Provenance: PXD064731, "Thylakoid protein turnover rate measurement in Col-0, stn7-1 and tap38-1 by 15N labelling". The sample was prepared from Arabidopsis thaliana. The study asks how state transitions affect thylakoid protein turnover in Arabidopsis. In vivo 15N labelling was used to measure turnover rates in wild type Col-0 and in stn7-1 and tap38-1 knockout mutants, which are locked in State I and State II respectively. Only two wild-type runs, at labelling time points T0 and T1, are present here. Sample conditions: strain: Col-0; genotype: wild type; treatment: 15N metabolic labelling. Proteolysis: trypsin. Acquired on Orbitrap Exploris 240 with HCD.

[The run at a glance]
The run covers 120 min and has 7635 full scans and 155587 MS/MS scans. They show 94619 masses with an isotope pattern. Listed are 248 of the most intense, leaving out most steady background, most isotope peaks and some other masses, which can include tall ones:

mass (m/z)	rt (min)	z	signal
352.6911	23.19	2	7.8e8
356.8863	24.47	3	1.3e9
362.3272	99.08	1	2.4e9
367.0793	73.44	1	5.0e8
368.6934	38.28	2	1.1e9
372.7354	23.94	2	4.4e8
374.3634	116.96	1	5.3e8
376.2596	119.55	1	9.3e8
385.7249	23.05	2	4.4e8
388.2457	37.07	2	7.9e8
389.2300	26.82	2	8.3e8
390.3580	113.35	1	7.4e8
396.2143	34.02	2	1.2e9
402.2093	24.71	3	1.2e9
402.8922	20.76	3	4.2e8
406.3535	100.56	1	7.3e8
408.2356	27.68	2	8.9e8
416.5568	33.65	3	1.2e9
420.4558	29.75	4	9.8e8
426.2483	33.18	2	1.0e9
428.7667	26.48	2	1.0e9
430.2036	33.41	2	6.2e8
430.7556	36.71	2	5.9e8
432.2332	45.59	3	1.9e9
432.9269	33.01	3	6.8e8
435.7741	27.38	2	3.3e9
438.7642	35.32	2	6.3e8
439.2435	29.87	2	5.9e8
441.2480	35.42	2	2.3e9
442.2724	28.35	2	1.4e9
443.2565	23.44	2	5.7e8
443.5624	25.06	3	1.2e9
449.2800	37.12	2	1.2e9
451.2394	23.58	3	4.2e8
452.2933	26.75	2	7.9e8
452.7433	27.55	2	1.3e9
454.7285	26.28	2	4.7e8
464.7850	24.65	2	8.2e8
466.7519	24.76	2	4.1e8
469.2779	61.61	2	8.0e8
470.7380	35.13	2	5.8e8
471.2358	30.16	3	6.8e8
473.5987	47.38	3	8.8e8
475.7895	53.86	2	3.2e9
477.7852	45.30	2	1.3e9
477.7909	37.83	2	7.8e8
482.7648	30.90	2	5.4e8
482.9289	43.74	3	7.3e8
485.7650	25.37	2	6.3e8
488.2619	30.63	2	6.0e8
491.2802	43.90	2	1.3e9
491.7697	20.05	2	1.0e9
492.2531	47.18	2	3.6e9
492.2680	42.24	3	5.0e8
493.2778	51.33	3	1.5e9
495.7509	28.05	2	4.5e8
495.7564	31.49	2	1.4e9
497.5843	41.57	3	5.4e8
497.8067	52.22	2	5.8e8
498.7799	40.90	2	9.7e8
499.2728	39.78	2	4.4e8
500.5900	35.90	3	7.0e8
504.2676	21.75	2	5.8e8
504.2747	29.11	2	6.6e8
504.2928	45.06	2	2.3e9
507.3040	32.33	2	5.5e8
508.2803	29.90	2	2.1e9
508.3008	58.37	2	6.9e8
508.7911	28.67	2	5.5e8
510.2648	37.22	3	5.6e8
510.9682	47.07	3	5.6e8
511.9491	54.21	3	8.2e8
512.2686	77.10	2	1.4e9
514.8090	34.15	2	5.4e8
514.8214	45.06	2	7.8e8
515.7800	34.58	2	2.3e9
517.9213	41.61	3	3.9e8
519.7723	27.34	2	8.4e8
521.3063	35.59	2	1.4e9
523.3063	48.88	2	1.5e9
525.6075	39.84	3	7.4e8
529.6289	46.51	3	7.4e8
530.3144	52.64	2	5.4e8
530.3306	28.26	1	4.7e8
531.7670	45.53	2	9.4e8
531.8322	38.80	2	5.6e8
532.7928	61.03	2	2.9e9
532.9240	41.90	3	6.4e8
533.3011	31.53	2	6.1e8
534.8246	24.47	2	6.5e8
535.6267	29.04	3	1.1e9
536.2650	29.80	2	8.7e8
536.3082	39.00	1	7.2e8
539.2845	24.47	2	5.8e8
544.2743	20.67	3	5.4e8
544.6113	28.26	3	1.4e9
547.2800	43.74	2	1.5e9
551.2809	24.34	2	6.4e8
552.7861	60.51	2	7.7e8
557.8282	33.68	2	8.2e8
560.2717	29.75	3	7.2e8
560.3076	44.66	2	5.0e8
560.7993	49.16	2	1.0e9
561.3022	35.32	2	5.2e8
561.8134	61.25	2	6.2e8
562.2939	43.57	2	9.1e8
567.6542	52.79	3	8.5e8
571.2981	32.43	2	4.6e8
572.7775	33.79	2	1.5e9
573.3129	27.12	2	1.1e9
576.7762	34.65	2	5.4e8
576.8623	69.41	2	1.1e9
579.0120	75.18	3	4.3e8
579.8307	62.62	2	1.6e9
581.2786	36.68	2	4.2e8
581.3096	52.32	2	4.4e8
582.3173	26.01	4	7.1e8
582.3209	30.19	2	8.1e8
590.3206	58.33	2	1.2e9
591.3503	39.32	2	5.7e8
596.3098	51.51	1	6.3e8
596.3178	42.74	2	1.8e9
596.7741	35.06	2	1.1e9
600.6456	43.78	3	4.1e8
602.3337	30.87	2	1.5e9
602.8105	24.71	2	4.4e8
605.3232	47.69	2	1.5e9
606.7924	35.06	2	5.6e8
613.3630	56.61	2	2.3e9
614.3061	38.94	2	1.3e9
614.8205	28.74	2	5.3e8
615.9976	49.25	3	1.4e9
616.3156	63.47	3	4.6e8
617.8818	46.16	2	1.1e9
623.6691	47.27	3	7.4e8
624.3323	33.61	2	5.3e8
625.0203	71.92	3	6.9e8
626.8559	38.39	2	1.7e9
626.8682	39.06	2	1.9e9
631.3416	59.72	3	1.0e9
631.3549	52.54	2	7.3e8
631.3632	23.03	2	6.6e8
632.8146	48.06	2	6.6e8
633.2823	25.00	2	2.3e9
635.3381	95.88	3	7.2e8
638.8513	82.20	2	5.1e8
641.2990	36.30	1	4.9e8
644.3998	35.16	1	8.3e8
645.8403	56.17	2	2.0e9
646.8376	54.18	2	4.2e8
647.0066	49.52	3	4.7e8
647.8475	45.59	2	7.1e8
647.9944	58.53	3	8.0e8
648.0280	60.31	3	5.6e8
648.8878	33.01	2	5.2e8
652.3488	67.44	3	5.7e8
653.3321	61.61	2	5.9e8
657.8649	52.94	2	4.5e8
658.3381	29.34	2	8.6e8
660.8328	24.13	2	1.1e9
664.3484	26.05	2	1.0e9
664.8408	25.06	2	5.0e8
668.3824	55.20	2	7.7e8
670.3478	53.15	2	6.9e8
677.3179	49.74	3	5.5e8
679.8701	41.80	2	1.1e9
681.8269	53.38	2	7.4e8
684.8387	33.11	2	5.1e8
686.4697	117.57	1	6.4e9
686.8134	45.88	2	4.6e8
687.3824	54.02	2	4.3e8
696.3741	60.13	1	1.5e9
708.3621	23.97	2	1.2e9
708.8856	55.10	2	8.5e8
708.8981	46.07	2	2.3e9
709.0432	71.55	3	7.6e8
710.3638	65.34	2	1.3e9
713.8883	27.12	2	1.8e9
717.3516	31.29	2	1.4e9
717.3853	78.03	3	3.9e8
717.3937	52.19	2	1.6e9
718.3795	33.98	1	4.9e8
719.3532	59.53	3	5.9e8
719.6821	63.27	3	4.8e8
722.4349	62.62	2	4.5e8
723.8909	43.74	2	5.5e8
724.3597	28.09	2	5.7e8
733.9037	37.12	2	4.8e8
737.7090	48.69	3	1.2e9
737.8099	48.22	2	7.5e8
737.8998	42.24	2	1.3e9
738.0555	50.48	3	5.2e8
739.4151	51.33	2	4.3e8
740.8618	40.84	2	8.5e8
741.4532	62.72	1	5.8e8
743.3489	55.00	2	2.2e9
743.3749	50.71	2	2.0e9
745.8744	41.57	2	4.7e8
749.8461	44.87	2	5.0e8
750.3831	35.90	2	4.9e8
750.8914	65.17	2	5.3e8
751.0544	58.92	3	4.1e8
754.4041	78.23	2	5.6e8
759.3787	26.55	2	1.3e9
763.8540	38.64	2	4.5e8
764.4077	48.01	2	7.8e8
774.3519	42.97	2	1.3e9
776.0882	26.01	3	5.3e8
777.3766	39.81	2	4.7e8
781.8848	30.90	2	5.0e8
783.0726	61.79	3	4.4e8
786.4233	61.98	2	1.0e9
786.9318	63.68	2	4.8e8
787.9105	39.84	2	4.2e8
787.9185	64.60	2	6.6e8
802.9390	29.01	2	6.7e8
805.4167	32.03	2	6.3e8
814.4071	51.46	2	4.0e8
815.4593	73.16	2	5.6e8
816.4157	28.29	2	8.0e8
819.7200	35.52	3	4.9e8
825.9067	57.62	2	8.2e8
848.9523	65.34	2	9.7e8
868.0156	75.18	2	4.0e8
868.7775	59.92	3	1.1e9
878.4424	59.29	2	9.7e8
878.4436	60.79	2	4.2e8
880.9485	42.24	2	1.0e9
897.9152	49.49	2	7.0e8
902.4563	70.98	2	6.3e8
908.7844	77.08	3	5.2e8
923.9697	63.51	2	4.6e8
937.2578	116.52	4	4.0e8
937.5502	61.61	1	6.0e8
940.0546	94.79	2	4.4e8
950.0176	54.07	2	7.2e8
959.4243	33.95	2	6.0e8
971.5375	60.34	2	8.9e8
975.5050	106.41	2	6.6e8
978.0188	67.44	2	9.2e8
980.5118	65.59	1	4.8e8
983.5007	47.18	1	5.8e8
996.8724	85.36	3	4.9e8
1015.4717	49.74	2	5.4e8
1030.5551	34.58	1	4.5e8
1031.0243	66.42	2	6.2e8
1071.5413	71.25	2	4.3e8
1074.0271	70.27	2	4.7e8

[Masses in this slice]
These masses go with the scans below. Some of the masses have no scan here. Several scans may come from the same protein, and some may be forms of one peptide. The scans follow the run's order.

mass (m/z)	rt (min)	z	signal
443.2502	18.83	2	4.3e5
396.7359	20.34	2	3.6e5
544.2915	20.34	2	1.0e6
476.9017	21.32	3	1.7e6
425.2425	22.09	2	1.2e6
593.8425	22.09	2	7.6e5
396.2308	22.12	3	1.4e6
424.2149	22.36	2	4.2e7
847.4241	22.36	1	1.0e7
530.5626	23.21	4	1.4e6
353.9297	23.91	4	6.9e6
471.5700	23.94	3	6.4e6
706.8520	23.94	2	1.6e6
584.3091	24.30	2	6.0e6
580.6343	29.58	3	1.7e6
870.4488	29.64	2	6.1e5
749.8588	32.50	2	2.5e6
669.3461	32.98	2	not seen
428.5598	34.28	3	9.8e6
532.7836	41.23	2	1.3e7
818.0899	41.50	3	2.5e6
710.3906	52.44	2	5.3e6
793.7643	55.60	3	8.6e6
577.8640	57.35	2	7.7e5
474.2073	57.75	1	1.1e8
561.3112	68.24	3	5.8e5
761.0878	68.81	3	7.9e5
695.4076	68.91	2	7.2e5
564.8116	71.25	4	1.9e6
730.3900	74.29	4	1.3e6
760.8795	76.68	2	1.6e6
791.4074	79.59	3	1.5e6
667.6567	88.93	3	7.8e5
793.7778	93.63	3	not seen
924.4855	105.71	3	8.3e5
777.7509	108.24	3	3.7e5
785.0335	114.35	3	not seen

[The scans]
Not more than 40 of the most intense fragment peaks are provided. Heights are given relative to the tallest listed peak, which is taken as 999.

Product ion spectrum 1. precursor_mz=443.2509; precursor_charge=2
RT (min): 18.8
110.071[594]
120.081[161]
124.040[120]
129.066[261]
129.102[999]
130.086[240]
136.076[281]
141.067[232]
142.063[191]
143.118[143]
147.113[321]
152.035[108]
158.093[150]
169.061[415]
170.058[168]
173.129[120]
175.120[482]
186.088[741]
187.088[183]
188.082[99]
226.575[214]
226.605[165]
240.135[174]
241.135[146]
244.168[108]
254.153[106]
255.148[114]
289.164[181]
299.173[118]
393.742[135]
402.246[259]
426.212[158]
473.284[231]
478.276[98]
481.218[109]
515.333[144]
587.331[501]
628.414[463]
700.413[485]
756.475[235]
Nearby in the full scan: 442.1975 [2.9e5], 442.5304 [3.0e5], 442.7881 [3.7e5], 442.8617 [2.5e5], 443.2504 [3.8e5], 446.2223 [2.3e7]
Plausible peptides:
1. GQLNAINR - 99%
Identified fragments: 158.093 -> a2; 169.061 -> b2-NH3; 175.120 -> y1; 186.088 -> b2; 289.164 -> y2; 299.173 -> b3; 402.246 -> y3; 473.284 -> y4; 587.331 -> y5; 700.413 -> y6

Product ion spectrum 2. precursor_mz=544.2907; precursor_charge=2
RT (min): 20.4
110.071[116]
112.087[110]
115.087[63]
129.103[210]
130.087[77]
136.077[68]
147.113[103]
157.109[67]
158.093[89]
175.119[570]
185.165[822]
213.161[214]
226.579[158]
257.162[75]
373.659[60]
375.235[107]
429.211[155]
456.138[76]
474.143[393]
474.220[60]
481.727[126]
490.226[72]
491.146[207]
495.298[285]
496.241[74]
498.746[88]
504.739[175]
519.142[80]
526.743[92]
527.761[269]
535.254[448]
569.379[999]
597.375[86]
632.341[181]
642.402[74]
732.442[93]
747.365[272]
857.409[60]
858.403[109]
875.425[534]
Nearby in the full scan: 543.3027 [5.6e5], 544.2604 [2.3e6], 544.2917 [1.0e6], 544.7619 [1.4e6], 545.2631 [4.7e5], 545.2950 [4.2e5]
Plausible peptides:
1. LVQDQESLR - 99%
Identified fragments: 112.087 -> imm(R-NH3); 157.109 -> y1-H2O; 158.093 -> y1-NH3; 175.119 -> y1; 185.165 -> a2; 213.161 -> b2; 375.235 -> y3; 429.211 -> y7-H2O(2+); 632.341 -> y5; 747.365 -> y6; 857.409 -> y7-H2O; 858.403 -> y7-NH3; 875.425 -> y7

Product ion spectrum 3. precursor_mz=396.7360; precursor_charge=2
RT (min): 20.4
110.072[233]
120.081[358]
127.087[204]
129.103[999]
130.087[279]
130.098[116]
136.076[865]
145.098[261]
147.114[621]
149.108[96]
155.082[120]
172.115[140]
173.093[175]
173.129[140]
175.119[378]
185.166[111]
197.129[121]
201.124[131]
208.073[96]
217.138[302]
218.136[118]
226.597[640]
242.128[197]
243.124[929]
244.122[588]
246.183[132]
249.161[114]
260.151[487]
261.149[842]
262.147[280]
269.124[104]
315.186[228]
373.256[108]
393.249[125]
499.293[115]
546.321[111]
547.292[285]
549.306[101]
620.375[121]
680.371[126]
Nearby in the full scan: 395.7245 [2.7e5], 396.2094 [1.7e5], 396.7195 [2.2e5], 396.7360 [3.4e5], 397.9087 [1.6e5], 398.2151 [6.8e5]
Plausible peptides:
1. ATQVFVK - 90%
Identified fragments: 120.081 -> imm(F); 129.103 -> y1-H2O; 130.087 -> y1-NH3; 145.098 -> a2; 147.114 -> y1; 155.082 -> b2-H2O; 173.093 -> b2; 246.183 -> y2; 393.249 -> y3; 547.292 -> b5; 620.375 -> y5

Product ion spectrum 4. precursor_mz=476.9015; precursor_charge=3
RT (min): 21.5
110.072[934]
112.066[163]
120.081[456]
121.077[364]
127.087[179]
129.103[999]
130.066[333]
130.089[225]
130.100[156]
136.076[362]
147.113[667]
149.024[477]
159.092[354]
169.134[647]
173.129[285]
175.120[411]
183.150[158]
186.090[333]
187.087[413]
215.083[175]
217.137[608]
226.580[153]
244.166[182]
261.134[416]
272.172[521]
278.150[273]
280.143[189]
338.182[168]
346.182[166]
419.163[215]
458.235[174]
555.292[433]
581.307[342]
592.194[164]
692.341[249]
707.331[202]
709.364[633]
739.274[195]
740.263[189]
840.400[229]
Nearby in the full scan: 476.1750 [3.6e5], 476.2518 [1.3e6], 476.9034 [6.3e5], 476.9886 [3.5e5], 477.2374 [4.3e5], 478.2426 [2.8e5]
Plausible peptides:
1. M(+15.99)GPILGHTMHYR - 80%
2. MGPILGHTM(+15.99)HYR - 10%
Identified fragments, assuming the first: 110.072 -> imm(H); 136.076 -> imm(Y); 175.120 -> y1; 338.182 -> y2; 555.292 -> y9-H2O(2+); 707.331 -> y5

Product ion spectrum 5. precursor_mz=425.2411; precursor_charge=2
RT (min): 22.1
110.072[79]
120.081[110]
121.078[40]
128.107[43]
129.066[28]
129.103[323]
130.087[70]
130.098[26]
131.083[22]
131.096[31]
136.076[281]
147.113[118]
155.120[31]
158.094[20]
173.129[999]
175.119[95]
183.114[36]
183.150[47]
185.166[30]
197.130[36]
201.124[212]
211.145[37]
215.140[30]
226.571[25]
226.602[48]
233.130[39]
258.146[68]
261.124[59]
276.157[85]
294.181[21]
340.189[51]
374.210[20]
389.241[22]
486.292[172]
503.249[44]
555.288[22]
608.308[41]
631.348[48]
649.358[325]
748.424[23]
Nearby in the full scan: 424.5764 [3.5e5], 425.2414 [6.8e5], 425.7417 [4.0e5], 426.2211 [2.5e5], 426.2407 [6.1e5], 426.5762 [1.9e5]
Plausible peptides:
1. TVYPIEK - 50%
2. TVYPLEK - 50%
Identified fragments, assuming the first: 129.103 -> y1-H2O; 130.087 -> y1-NH3; 136.076 -> imm(Y); 147.113 -> y1; 173.129 -> a2; 183.114 -> b2-H2O; 183.150 -> int PI-CO; 201.124 -> b2; 211.145 -> int PI; 233.130 -> int YP-CO; 258.146 -> y2-H2O; 261.124 -> int YP; 276.157 -> y2; 340.189 -> int PIE; 374.210 -> int YPI; 389.241 -> y3; 486.292 -> y4; 503.249 -> int YPIE; 631.348 -> y5-H2O; 649.358 -> y5; 748.424 -> y6

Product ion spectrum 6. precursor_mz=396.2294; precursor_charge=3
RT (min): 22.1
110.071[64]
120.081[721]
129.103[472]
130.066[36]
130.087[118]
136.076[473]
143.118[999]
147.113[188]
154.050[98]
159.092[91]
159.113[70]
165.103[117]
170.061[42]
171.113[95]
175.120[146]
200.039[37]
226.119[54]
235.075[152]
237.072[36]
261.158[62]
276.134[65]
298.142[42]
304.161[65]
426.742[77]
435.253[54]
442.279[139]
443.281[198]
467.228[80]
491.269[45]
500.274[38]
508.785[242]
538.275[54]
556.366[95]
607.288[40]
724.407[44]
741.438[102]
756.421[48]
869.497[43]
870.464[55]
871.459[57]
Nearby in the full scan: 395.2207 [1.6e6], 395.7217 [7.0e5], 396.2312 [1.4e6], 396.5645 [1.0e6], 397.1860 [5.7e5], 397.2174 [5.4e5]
Plausible peptides:
1. GIFQNRPLNK - 99%
Identified fragments: 120.081 -> imm(F); 129.103 -> y1-H2O; 130.087 -> y1-NH3; 143.118 -> a2; 147.113 -> y1; 171.113 -> b2; 261.158 -> y2; 276.134 -> int FQ; 426.742 -> y7-NH3(2+); 435.253 -> y7(2+); 500.274 -> y8-NH3(2+); 508.785 -> y8(2+); 724.407 -> y6-NH3; 741.438 -> y6; 869.497 -> y7

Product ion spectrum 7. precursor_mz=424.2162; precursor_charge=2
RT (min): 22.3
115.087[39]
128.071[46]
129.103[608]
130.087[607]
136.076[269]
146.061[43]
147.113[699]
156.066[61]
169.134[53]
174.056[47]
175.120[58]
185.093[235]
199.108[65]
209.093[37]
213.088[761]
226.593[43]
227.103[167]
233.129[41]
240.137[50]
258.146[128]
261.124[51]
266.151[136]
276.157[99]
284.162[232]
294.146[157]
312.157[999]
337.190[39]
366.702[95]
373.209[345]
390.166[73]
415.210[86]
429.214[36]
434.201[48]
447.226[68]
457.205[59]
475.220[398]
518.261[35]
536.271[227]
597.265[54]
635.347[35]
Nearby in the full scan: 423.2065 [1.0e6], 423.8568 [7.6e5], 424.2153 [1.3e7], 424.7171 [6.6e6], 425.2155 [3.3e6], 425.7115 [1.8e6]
Plausible peptides:
1. DPVYPEK - 99%
Identified fragments: 129.103 -> y1-H2O; 130.087 -> y1-NH3; 136.076 -> imm(Y); 147.113 -> y1; 185.093 -> a2; 199.108 -> int PE-CO; 209.093 -> int PE-H2O; 213.088 -> b2; 227.103 -> int PE; 233.129 -> int YP-CO; 258.146 -> y2-H2O; 261.124 -> int YP; 276.157 -> y2; 284.162 -> a3; 294.146 -> b3-H2O; 312.157 -> b3; 366.702 -> y6(2+); 373.209 -> y3; 390.166 -> int YPE; 415.210 -> precursor-H2O(2+); 447.226 -> a4; 457.205 -> b4-H2O; 475.220 -> b4; 518.261 -> y4-H2O; 536.271 -> y4; 635.347 -> y5

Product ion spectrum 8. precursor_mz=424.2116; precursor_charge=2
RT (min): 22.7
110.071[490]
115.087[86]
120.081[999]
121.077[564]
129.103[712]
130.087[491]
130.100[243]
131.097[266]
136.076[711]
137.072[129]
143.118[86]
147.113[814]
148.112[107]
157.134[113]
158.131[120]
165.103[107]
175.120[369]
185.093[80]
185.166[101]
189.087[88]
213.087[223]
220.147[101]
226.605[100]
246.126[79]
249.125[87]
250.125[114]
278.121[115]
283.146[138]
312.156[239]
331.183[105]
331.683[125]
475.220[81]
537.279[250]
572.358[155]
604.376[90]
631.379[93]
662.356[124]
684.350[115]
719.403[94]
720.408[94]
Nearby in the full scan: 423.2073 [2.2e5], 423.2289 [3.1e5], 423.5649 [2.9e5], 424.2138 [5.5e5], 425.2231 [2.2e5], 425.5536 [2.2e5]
The same precursor as scan 7 and at about the same time. Shared peaks include that scan's b2, b3, b4 and y1.
Plausible peptides:
1. DPVYPEK - 90%
Identified fragments: 129.103 -> y1-H2O; 130.087 -> y1-NH3; 136.076 -> imm(Y); 147.113 -> y1; 185.093 -> a2; 213.087 -> b2; 312.156 -> b3; 475.220 -> b4

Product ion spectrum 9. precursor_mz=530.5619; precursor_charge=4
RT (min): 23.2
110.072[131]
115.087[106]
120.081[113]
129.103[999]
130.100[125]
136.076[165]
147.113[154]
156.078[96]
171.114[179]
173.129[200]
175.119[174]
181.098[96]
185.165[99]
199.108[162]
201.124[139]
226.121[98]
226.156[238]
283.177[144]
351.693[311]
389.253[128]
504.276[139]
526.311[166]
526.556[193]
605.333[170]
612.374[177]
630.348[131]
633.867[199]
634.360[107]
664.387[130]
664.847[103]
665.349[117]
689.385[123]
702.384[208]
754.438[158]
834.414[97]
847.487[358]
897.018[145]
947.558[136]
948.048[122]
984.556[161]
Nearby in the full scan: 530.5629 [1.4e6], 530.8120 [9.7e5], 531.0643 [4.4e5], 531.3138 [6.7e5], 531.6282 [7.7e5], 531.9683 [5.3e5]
Plausible peptides:
1. KPTVSVIQGPKPGKPTDLTR - 99%
Identified fragments: 171.114 -> int PT-CO; 173.129 -> int TV-CO; 175.119 -> y1; 181.098 -> int PT-H2O; 199.108 -> int PT; 201.124 -> int TV; 226.156 -> b2; 283.177 -> int GPK; 351.693 -> y6(2+); 389.253 -> y3; 504.276 -> y4; 526.311 -> precursor-NH3(4+); 605.333 -> y5; 612.374 -> b6; 633.867 -> y12(2+); 664.387 -> y19(3+); 689.385 -> y13-NH3(2+); 702.384 -> y6; 754.438 -> y14(2+); 847.487 -> y16(2+); 897.018 -> y17(2+); 947.558 -> y18(2+); 984.556 -> y9

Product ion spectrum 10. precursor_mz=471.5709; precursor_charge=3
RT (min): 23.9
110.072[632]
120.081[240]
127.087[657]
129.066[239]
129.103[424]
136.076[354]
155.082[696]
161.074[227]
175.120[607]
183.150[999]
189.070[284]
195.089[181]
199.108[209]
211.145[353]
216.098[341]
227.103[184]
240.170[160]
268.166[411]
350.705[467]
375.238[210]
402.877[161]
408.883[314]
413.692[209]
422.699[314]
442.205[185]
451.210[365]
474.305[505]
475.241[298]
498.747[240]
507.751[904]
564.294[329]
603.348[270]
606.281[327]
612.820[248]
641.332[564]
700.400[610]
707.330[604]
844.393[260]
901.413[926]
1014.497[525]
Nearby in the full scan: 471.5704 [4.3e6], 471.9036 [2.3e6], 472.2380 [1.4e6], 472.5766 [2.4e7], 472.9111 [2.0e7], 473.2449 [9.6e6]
Plausible peptides:
1. MGPILGHTMHYR - 99%
Identified fragments: 110.072 -> imm(H); 127.087 -> int GP-CO; 136.076 -> imm(Y); 155.082 -> int GP; 161.074 -> a2; 175.120 -> y1; 183.150 -> int PI-CO; 189.070 -> b2; 195.089 -> int GH; 211.145 -> int PI; 268.166 -> int GPI; 408.883 -> y10(3+); 413.692 -> y6-H2O(2+); 422.699 -> y6(2+); 442.205 -> y7-H2O(2+); 451.210 -> y7(2+); 475.241 -> y3; 498.747 -> y8-H2O(2+); 507.751 -> y8(2+); 564.294 -> y9(2+); 606.281 -> y4; 612.820 -> y10(2+); 641.332 -> y11(2+); 707.330 -> y5; 844.393 -> y6; 901.413 -> y7; 1014.497 -> y8

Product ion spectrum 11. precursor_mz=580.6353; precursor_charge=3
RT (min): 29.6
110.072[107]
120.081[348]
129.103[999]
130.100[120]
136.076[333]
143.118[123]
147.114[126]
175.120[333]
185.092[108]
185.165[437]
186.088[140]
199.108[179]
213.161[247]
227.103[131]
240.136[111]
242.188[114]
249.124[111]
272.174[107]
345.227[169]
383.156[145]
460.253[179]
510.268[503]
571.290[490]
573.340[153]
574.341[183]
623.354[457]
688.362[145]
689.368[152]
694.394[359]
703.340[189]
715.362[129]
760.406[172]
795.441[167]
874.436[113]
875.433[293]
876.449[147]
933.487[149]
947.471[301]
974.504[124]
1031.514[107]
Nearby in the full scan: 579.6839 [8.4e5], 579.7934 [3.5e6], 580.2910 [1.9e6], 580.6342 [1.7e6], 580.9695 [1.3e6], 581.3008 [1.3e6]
Plausible peptides:
1. IKSPSSEDTTALSTFR - 90%
Identified fragments: 120.081 -> imm(F); 175.120 -> y1; 242.188 -> b2; 510.268 -> y4; 623.354 -> y5; 694.394 -> y6; 795.441 -> y7

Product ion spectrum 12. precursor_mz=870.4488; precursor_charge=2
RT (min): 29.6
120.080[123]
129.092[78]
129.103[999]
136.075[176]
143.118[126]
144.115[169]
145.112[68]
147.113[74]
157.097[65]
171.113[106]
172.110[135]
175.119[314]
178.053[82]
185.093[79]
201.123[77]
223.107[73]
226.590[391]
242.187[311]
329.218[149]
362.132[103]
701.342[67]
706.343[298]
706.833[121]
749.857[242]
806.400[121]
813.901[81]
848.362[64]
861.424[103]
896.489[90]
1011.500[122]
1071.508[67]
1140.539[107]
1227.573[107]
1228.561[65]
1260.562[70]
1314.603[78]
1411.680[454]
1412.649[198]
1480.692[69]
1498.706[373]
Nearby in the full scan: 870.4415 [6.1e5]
Plausible peptides:
1. IKSPSSEDTTALSTFR - 99%
Identified fragments: 120.080 -> imm(F); 157.097 -> int SP-CO; 175.119 -> y1; 185.093 -> int SP; 201.123 -> int LS; 242.187 -> b2; 329.218 -> b3; 701.342 -> b14-NH3(2+); 706.343 -> y13(2+); 749.857 -> y14(2+); 813.901 -> y15(2+); 861.424 -> precursor-H2O(2+); 896.489 -> y8; 1011.500 -> y9; 1140.539 -> y10; 1227.573 -> y11; 1314.603 -> y12; 1411.680 -> y13; 1480.692 -> y14-H2O; 1498.706 -> y14

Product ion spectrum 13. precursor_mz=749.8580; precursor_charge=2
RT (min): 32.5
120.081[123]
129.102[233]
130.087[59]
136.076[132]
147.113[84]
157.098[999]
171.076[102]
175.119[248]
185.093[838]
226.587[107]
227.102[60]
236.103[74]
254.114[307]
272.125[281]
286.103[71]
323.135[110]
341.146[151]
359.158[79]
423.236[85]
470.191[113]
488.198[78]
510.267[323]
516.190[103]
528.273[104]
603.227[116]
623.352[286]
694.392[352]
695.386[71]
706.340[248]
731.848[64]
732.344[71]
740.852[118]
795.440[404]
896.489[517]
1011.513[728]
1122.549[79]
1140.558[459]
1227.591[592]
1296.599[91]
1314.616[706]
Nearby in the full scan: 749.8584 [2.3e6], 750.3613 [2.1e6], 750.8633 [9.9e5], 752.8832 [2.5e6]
Compared with scan 12, this peptide measures about 241.18 Da lighter. Shared peaks include that scan's y1, y8, y9, y10, y11, y12 and y13(2+).
Plausible peptides:
1. SPSSEDTTALSTFR - 99%
Identified fragments: 120.081 -> imm(F); 157.098 -> a2; 175.119 -> y1; 185.093 -> b2; 254.114 -> b3-H2O; 272.125 -> b3; 341.146 -> b4-H2O; 359.158 -> b4; 423.236 -> y3; 470.191 -> b5-H2O; 488.198 -> b5; 510.267 -> y4; 603.227 -> b6; 623.352 -> y5; 694.392 -> y6; 706.340 -> y13(2+); 740.852 -> precursor-H2O(2+); 795.440 -> y7; 896.489 -> y8; 1011.513 -> y9; 1122.549 -> y10-H2O; 1140.558 -> y10; 1227.591 -> y11; 1296.599 -> y12-H2O; 1314.616 -> y12

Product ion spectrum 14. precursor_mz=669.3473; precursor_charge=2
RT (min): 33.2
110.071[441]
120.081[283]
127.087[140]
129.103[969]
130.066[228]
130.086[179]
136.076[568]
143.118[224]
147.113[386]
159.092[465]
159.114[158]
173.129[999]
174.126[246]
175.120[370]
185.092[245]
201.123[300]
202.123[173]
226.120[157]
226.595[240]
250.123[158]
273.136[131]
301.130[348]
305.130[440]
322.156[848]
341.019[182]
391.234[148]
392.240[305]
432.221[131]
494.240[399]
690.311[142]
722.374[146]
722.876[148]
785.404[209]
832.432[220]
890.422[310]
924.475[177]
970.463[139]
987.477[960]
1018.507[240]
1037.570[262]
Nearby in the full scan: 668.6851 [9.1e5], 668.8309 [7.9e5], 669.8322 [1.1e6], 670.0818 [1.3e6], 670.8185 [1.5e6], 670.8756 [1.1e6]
Plausible peptides:
1. YHLGLSNFTTGK - 90%
Identified fragments: 110.071 -> imm(H); 120.081 -> imm(F); 129.103 -> y1-H2O; 130.086 -> y1-NH3; 136.076 -> imm(Y); 147.113 -> y1; 273.136 -> a2; 301.130 -> b2; 785.404 -> b7; 924.475 -> y9; 1037.570 -> y10

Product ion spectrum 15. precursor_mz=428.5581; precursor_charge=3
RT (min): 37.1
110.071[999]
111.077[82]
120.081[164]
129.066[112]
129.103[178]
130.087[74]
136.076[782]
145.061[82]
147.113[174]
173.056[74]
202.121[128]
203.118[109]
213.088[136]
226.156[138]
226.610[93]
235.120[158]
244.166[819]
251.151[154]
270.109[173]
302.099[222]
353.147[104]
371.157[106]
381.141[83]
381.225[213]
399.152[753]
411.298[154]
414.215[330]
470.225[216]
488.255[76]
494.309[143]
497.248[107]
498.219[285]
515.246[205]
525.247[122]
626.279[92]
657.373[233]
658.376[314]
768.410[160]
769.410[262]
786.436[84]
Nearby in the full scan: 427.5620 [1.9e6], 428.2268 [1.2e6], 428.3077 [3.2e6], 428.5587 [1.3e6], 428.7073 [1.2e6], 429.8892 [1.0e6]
Plausible peptides:
1. DKIC(+57.02)IC(+57.02)IHPK - 90%
Identified fragments: 110.071 -> imm(H); 111.077 -> imm(H) M+1; 129.103 -> y1-H2O; 130.087 -> y1-NH3; 147.113 -> y1; 226.156 -> y2-H2O; 244.166 -> y2; 381.225 -> y3; 494.309 -> y4

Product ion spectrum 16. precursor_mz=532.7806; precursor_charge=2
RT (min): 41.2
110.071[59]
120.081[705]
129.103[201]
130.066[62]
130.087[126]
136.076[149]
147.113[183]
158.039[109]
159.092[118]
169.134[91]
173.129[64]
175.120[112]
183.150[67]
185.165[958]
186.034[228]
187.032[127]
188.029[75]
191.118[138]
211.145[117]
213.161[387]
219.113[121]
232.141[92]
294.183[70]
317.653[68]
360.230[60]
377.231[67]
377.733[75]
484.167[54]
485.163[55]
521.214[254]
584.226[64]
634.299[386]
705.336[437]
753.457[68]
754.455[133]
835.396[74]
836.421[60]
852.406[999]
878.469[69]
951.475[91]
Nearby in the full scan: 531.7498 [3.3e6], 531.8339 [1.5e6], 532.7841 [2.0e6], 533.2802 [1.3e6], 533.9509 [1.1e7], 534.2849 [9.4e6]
Plausible peptides:
1. LVFAIC(+57.02)EGR - 99%
Identified fragments: 120.081 -> imm(F); 175.120 -> y1; 185.165 -> a2; 191.118 -> int FA-CO; 213.161 -> b2; 219.113 -> int FA; 232.141 -> y2; 317.653 -> y5(2+); 360.230 -> b3; 521.214 -> y4; 634.299 -> y5; 705.336 -> y6; 852.406 -> y7; 951.475 -> y8

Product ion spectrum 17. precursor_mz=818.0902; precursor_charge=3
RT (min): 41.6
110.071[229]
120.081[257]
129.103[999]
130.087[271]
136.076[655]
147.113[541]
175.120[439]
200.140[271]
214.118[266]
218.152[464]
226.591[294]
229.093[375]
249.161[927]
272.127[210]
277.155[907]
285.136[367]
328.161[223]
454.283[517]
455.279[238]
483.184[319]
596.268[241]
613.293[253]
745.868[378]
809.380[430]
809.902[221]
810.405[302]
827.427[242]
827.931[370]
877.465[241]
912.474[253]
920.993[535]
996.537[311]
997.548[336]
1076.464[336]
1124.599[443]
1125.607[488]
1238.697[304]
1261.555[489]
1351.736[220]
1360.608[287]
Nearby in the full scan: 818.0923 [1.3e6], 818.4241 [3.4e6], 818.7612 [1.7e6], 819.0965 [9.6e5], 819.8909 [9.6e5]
Plausible peptides:
1. GDVNNISVGSGTNIQDNTLVHVAK - 90%
Identified fragments: 110.071 -> imm(H); 129.103 -> y1-H2O; 130.087 -> y1-NH3; 147.113 -> y1; 200.140 -> y2-H2O; 218.152 -> y2; 272.127 -> b3; 328.161 -> int VNN; 454.283 -> y4; 483.184 -> b5-NH3; 596.268 -> b6-NH3; 613.293 -> b6; 827.427 -> y16(2+); 827.931 -> y16(2+) M+1; 996.537 -> y9; 997.548 -> y9 M+1; 1124.599 -> y10; 1125.607 -> y10 M+1; 1351.736 -> y12

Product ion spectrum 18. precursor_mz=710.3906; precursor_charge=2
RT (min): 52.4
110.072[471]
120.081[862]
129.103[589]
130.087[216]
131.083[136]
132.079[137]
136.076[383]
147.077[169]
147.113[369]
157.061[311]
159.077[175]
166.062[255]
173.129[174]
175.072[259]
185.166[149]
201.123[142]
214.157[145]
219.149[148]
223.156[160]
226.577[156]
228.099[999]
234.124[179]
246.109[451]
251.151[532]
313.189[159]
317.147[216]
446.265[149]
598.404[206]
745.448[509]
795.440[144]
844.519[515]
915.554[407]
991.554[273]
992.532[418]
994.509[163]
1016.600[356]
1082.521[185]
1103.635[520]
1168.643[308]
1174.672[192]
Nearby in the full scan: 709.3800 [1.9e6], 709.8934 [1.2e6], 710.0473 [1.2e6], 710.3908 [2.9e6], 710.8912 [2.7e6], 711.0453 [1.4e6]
Plausible peptides:
1. SSAASTAVSIVDAIK - 99%
Identified fragments: 129.103 -> y1-H2O; 130.087 -> y1-NH3; 131.083 -> int SA-CO; 147.077 -> a2; 147.113 -> y1; 157.061 -> b2-H2O; 159.077 -> int SA; 173.129 -> int SI-CO; 175.072 -> b2; 201.123 -> int SI; 228.099 -> b3-H2O; 246.109 -> b3; 317.147 -> b4; 446.265 -> y4; 745.448 -> y7; 844.519 -> y8; 915.554 -> y9; 1016.600 -> y10; 1103.635 -> y11; 1174.672 -> y12

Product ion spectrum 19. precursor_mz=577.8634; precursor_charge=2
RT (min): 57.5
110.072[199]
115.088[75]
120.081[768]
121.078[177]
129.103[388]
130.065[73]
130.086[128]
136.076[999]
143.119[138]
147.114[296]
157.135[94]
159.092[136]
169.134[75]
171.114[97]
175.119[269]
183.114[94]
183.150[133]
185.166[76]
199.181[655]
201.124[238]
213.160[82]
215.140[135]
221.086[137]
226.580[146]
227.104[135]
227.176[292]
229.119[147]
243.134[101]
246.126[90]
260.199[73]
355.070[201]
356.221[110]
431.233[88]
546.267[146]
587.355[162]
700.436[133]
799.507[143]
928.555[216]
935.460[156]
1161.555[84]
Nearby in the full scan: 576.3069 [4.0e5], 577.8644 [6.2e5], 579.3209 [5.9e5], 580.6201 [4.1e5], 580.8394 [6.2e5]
Plausible peptides:
1. LLEVLLNNVK - 90%
Identified fragments: 129.103 -> y1-H2O; 130.086 -> y1-NH3; 147.114 -> y1; 199.181 -> a2; 227.176 -> b2; 356.221 -> b3; 587.355 -> y5; 700.436 -> y6; 799.507 -> y7; 928.555 -> y8

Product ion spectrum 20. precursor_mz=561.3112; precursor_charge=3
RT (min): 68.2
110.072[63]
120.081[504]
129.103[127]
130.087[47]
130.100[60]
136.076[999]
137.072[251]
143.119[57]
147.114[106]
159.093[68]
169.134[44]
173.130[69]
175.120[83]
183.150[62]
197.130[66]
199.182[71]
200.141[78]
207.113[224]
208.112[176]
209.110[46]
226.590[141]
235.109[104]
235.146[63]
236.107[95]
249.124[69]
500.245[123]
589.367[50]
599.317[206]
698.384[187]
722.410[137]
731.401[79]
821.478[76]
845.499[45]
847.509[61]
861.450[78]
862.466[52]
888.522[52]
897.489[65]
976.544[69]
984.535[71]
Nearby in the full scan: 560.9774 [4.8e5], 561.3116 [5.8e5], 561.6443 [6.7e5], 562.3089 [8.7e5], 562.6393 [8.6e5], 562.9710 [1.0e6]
Plausible peptides:
1. RIDDVVYVFDLSIK - 90%
Identified fragments: 120.081 -> imm(F); 129.103 -> y1-H2O; 130.087 -> y1-NH3; 136.076 -> imm(Y); 147.114 -> y1; 500.245 -> b4; 599.317 -> b5; 698.384 -> b6; 722.410 -> y6; 821.478 -> y7; 861.450 -> b7; 984.535 -> y8

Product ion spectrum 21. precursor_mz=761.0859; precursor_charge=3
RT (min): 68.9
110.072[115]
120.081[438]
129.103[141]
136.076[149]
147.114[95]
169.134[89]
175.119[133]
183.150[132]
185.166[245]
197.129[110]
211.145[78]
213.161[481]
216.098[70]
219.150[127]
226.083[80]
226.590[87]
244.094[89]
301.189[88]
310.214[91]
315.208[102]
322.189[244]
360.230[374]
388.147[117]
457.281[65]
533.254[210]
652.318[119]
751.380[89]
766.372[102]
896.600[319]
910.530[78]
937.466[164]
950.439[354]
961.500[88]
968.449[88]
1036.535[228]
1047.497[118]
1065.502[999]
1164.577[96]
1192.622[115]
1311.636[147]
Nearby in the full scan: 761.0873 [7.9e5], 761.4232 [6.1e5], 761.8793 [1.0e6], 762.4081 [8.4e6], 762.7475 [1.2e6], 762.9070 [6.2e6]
Plausible peptides:
1. ENAFSAVGSHSQAVPVLVSLLR - 60%
2. something unlisted - 40%
Identified fragments: 110.072 -> imm(H); 120.081 -> imm(F); 175.119 -> y1; 216.098 -> a2; 226.083 -> b2-H2O; 244.094 -> b2; 896.600 -> y8; 910.530 -> y18(2+)

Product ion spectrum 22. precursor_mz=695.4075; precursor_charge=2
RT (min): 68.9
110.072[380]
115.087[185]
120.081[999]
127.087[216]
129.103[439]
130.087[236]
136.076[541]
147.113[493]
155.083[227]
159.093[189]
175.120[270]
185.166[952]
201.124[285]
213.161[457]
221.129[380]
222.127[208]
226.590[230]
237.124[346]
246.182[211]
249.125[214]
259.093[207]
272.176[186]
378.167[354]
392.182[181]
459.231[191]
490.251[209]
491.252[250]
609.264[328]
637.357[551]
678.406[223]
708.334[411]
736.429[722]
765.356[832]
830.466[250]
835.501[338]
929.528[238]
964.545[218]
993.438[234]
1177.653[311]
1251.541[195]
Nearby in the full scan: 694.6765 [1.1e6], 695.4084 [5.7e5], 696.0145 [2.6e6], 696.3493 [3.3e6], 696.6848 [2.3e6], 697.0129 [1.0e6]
Plausible peptides:
1. LVTFVNLIVDEK - 90%
Identified fragments: 120.081 -> imm(F); 129.103 -> y1-H2O; 130.087 -> y1-NH3; 147.113 -> y1; 185.166 -> a2; 213.161 -> b2; 490.251 -> y4; 830.466 -> y7; 929.528 -> y8; 1177.653 -> y10
Apparently also in the isolation window: NDIHEVGPMEEVVYDLVK, charge 3, m/z 696.01; its peaks: 246.182 -> y2; 609.264 -> b5; 637.357 -> y5; 708.334 -> b6; 736.429 -> y6; 765.356 -> b7; 835.501 -> y7; 964.545 -> y8; 1251.541 -> b11

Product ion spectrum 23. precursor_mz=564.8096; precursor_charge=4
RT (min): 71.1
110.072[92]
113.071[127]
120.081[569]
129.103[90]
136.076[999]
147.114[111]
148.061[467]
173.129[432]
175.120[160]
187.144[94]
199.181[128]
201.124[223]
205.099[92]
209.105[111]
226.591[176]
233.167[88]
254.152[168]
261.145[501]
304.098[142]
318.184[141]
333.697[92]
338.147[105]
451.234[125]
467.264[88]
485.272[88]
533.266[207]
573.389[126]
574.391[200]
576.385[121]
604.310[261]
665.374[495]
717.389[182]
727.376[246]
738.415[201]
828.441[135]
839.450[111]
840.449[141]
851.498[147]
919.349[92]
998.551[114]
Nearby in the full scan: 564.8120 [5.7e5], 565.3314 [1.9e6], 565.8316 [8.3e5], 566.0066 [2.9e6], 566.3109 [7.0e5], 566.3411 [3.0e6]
Plausible peptides:
1. AHELLYLGTLFGLYPGLHNK - 90%
Identified fragments: 110.072 -> imm(H); 120.081 -> imm(F); 129.103 -> y1-H2O; 136.076 -> imm(Y); 147.114 -> y1; 209.105 -> b2; 318.184 -> int LFG; 338.147 -> b3; 451.234 -> b4; 665.374 -> y6; 727.376 -> b6; 828.441 -> y7; 840.449 -> b7; 998.551 -> y9

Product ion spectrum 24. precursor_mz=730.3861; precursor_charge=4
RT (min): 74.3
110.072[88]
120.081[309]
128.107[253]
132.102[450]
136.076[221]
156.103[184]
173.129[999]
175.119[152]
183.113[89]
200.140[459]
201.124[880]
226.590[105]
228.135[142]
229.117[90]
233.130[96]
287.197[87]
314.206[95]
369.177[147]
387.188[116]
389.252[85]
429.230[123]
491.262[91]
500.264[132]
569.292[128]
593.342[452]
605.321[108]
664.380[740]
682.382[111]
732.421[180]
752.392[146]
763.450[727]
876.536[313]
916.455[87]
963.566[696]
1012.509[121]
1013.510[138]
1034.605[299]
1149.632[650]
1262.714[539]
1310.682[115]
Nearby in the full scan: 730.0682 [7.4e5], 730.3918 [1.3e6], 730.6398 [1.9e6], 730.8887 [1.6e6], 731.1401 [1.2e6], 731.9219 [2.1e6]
Plausible peptides:
1. NIGLGLDQHVPGHGTIPLSPYFFWPR - 60%
2. something unlisted - 40%
Identified fragments: 110.072 -> imm(H); 120.081 -> imm(F); 136.076 -> imm(Y); 175.119 -> y1; 200.140 -> a2; 228.135 -> b2; 605.321 -> y4; 752.392 -> y5; 1012.509 -> y7; 1013.510 -> y7 M+1

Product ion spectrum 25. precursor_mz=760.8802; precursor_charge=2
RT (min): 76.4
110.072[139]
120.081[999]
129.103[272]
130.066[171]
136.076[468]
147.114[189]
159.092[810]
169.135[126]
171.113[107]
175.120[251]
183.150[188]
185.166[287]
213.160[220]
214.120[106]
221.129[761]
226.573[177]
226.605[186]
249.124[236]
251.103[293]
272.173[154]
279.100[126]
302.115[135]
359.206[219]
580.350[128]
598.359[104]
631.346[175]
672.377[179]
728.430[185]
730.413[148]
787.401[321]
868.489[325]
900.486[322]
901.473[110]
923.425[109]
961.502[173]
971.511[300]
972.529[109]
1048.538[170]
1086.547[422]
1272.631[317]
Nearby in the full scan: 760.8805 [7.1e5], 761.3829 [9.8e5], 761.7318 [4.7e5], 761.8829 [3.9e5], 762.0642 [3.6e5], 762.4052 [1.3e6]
Plausible peptides:
1. TFWDALDEAISPR - 99%
Identified fragments: 120.081 -> imm(F); 159.092 -> imm(W); 175.120 -> y1; 221.129 -> a2; 249.124 -> b2; 272.173 -> y2; 302.115 -> int WD; 359.206 -> y3; 672.377 -> y6; 787.401 -> y7; 900.486 -> y8; 971.511 -> y9; 1086.547 -> y10; 1272.631 -> y11

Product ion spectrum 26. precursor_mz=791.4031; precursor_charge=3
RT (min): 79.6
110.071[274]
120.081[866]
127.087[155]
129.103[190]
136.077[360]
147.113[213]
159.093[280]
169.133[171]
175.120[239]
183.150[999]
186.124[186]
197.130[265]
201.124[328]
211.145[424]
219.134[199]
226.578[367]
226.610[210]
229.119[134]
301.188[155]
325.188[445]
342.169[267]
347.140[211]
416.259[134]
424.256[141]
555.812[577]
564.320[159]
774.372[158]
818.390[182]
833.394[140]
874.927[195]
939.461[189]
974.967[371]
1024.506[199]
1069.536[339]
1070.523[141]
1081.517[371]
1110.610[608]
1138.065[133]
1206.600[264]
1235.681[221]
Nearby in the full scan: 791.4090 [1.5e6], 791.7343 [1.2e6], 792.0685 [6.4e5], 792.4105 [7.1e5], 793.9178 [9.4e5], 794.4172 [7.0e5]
Plausible peptides:
1. PLNVAELENWHNYLDFIER - 99%
Identified fragments: 110.071 -> imm(H); 120.081 -> imm(F); 136.077 -> imm(Y); 159.093 -> imm(W); 175.120 -> y1; 183.150 -> a2; 201.124 -> int LD-CO; 211.145 -> b2; 229.119 -> int LD; 325.188 -> b3; 424.256 -> b4; 564.320 -> y4; 818.390 -> y12(2+); 874.927 -> y13(2+); 939.461 -> y14(2+); 974.967 -> y15(2+); 1024.506 -> y16(2+); 1069.536 -> y8; 1081.517 -> y17(2+); 1138.065 -> y18(2+); 1206.600 -> y9

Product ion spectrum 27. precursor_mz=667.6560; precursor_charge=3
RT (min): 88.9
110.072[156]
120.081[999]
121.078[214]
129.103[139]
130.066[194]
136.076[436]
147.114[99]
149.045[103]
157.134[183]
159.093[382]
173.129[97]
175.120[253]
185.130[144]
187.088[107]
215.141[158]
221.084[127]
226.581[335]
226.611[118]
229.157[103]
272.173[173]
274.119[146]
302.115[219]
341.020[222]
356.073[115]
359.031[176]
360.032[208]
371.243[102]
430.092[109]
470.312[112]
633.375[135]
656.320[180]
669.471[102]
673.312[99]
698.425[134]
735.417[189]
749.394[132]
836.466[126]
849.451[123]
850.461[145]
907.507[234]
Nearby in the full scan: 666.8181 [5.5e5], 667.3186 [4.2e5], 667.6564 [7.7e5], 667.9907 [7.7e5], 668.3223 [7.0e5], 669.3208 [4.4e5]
Plausible peptides:
1. DWLAC(+57.02)YETLTDYVVPR - 90%
Identified fragments: 136.076 -> imm(Y); 159.093 -> imm(W); 175.120 -> y1; 272.173 -> y2; 274.119 -> a2; 302.115 -> b2; 371.243 -> y3; 470.312 -> y4; 633.375 -> y5; 849.451 -> y7

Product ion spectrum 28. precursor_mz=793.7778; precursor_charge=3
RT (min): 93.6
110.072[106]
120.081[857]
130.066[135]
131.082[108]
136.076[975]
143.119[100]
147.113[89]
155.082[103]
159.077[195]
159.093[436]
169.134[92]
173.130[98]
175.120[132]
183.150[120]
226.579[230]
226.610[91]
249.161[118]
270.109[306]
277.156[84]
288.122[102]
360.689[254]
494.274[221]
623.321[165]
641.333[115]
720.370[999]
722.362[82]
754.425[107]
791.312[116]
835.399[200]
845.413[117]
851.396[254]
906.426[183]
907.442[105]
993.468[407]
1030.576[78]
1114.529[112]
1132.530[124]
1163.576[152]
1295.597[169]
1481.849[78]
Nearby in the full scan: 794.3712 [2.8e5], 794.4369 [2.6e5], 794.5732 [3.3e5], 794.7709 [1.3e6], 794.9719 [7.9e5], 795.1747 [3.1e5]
Plausible peptides:
1. AQSVAAADAIPLLQYLIQSGPPR - 60%
2. something unlisted - 40%
Identified fragments: 136.076 -> imm(Y); 175.120 -> y1; 270.109 -> b3-NH3; 623.321 -> y6-H2O; 641.333 -> y6; 754.425 -> y7; 1030.576 -> y9; 1481.849 -> y13

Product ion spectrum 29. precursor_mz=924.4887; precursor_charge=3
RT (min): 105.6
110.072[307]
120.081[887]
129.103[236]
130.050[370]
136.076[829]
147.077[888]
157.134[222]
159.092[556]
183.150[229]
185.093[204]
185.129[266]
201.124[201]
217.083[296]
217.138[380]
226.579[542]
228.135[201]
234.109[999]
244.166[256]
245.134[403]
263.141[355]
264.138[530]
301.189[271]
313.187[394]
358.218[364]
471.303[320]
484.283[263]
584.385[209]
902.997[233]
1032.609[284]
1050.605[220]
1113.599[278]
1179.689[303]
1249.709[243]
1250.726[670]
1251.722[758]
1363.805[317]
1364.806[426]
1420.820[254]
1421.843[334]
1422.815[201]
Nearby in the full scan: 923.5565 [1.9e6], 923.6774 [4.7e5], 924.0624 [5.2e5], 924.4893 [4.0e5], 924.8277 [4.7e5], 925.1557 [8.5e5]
Plausible peptides:
1. MIILLNQATDIINLWQQSGGNLTSQ - 90%
Identified fragments: 130.050 -> y1-NH3; 147.077 -> y1; 159.092 -> imm(W); 217.083 -> y2-NH3; 217.138 -> a2; 234.109 -> y2; 245.134 -> b2; 358.218 -> b3; 471.303 -> b4; 584.385 -> b5; 1113.599 -> b10

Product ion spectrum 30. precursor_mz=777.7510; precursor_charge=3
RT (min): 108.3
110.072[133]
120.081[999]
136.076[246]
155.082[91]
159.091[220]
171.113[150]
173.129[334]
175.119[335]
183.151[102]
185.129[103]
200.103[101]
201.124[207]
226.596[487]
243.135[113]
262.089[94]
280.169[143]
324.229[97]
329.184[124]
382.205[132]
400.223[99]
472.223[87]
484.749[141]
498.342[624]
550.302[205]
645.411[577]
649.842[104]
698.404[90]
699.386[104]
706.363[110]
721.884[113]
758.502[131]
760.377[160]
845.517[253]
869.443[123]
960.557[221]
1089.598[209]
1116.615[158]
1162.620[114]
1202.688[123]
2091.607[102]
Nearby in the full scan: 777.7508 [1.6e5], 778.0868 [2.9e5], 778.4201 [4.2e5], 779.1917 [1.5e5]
Plausible peptides:
1. SIQALEGVAMELEDSLFPLLR - 99%
Identified fragments: 120.081 -> imm(F); 171.113 -> int VA; 173.129 -> a2; 175.119 -> y1; 185.129 -> int AL; 200.103 -> int QA; 201.124 -> b2; 243.135 -> int LE; 324.229 -> int PLL; 329.184 -> b3; 382.205 -> b4-H2O; 400.223 -> b4; 498.342 -> y4; 645.411 -> y5; 758.502 -> y6; 845.517 -> y7; 960.557 -> y8; 1089.598 -> y9; 1202.688 -> y10

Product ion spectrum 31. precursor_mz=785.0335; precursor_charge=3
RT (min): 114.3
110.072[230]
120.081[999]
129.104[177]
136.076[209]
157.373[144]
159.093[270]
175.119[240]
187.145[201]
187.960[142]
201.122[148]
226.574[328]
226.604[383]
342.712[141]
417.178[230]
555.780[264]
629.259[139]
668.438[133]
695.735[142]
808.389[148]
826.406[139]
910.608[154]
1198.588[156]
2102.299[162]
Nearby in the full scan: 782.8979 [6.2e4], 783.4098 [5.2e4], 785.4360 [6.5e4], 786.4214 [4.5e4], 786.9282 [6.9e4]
Plausible peptides: not identified

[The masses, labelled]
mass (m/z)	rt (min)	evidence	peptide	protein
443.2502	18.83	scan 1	GQLNAINR	VHA-C
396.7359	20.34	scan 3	ATQVFVK	PRP39-1
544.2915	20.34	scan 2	LVQDQESLR	VHA-C
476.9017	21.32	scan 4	M(+15.99)GPILGHTMHYR (site uncertain)	rpl23-A
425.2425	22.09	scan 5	TVYPIEK (I or L uncertain)	WLIN2A (or a close relative)
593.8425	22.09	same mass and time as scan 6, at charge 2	GIFQNRPLNK	FAP3
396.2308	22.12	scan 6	GIFQNRPLNK	FAP3
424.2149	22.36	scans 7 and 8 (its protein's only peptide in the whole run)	DPVYPEK	VPS15 (rests on one peptide)
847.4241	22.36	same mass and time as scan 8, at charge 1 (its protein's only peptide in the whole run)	DPVYPEK	VPS15 (rests on one peptide)
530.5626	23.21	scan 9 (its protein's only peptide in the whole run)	KPTVSVIQGPKPGKPTDLTR	CLC2 (rests on one peptide)
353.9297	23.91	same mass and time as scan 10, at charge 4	MGPILGHTMHYR	rpl23-A
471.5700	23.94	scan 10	MGPILGHTMHYR	rpl23-A
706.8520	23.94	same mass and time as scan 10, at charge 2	MGPILGHTMHYR	rpl23-A
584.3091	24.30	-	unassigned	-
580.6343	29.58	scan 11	IKSPSSEDTTALSTFR	FAP3
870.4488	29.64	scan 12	IKSPSSEDTTALSTFR	FAP3
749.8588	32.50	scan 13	SPSSEDTTALSTFR	FAP3
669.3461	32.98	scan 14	YHLGLSNFTTGK	SAR1A
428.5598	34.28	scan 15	DKIC(+57.02)IC(+57.02)IHPK	CSI1
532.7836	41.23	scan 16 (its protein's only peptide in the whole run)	LVFAIC(+57.02)EGR	rps2 (rests on one peptide)
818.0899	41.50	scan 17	GDVNNISVGSGTNIQDNTLVHVAK	GAMMACA2
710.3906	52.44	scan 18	SSAASTAVSIVDAIK	At5g58330
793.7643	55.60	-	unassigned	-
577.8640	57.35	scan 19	LLEVLLNNVK	CSI1
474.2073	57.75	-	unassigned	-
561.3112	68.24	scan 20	RIDDVVYVFDLSIK	At5g46580
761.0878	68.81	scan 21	ENAFSAVGSHSQAVPVLVSLLR (uncertain)	CSI1, if the peptide is right
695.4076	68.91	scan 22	LVTFVNLIVDEK	At5g46580
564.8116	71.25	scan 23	AHELLYLGTLFGLYPGLHNK	At5g46580
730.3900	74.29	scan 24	NIGLGLDQHVPGHGTIPLSPYFFWPR (uncertain)	At1g68590, if the peptide is right
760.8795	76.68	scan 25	TFWDALDEAISPR	FAP3
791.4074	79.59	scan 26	PLNVAELENWHNYLDFIER	PRP39-1
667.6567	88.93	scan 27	DWLAC(+57.02)YETLTDYVVPR	VHA-C
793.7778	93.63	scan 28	AQSVAAADAIPLLQYLIQSGPPR (uncertain)	CSI1, if the peptide is right
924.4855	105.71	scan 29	MIILLNQATDIINLWQQSGGNLTSQ	At1g68590
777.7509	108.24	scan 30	SIQALEGVAMELEDSLFPLLR	At5g58330
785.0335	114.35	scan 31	unassigned	-

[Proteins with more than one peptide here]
- Scans 1, 2 and 27: 3 peptides of V-type proton ATPase subunit C (VHA-C, Q9SDS7). These scans cover residues 148-155, 195-210 and 267-275 of its 375 residues.
- Scans 3 and 26: 2 peptides of Pre-mRNA-processing factor 39-1 (PRP39-1, Q93ZR3). These scans cover residues 355-373 and 421-427 of its 768 residues.
- Scans 6, 11, 12, 13 and 25: 4 peptides of Fatty-acid-binding protein 3, chloroplastic (FAP3, Q9C8L2). These scans cover residues 182-220 of its 287 residues.
- Scans 15 and 19: 2 peptides of Protein CELLULOSE SYNTHASE INTERACTIVE 1 (CSI1, F4IIM1). These scans cover residues 991-1000 and 1763-1772 of its 2150 residues. Scans 21 and 28 may belong here too.
- Scans 18 and 30: 2 peptides of Malate dehydrogenase [NADP], chloroplastic (At5g58330, Q8H1E2). These scans cover residues 141-161 and 332-346 of its 443 residues.
- Scans 20, 22 and 23: 3 peptides of Pentatricopeptide repeat-containing protein At5g46580, chloroplastic (At5g46580, Q9LS25). These scans cover residues 482-495, 535-546 and 588-607 of its 711 residues.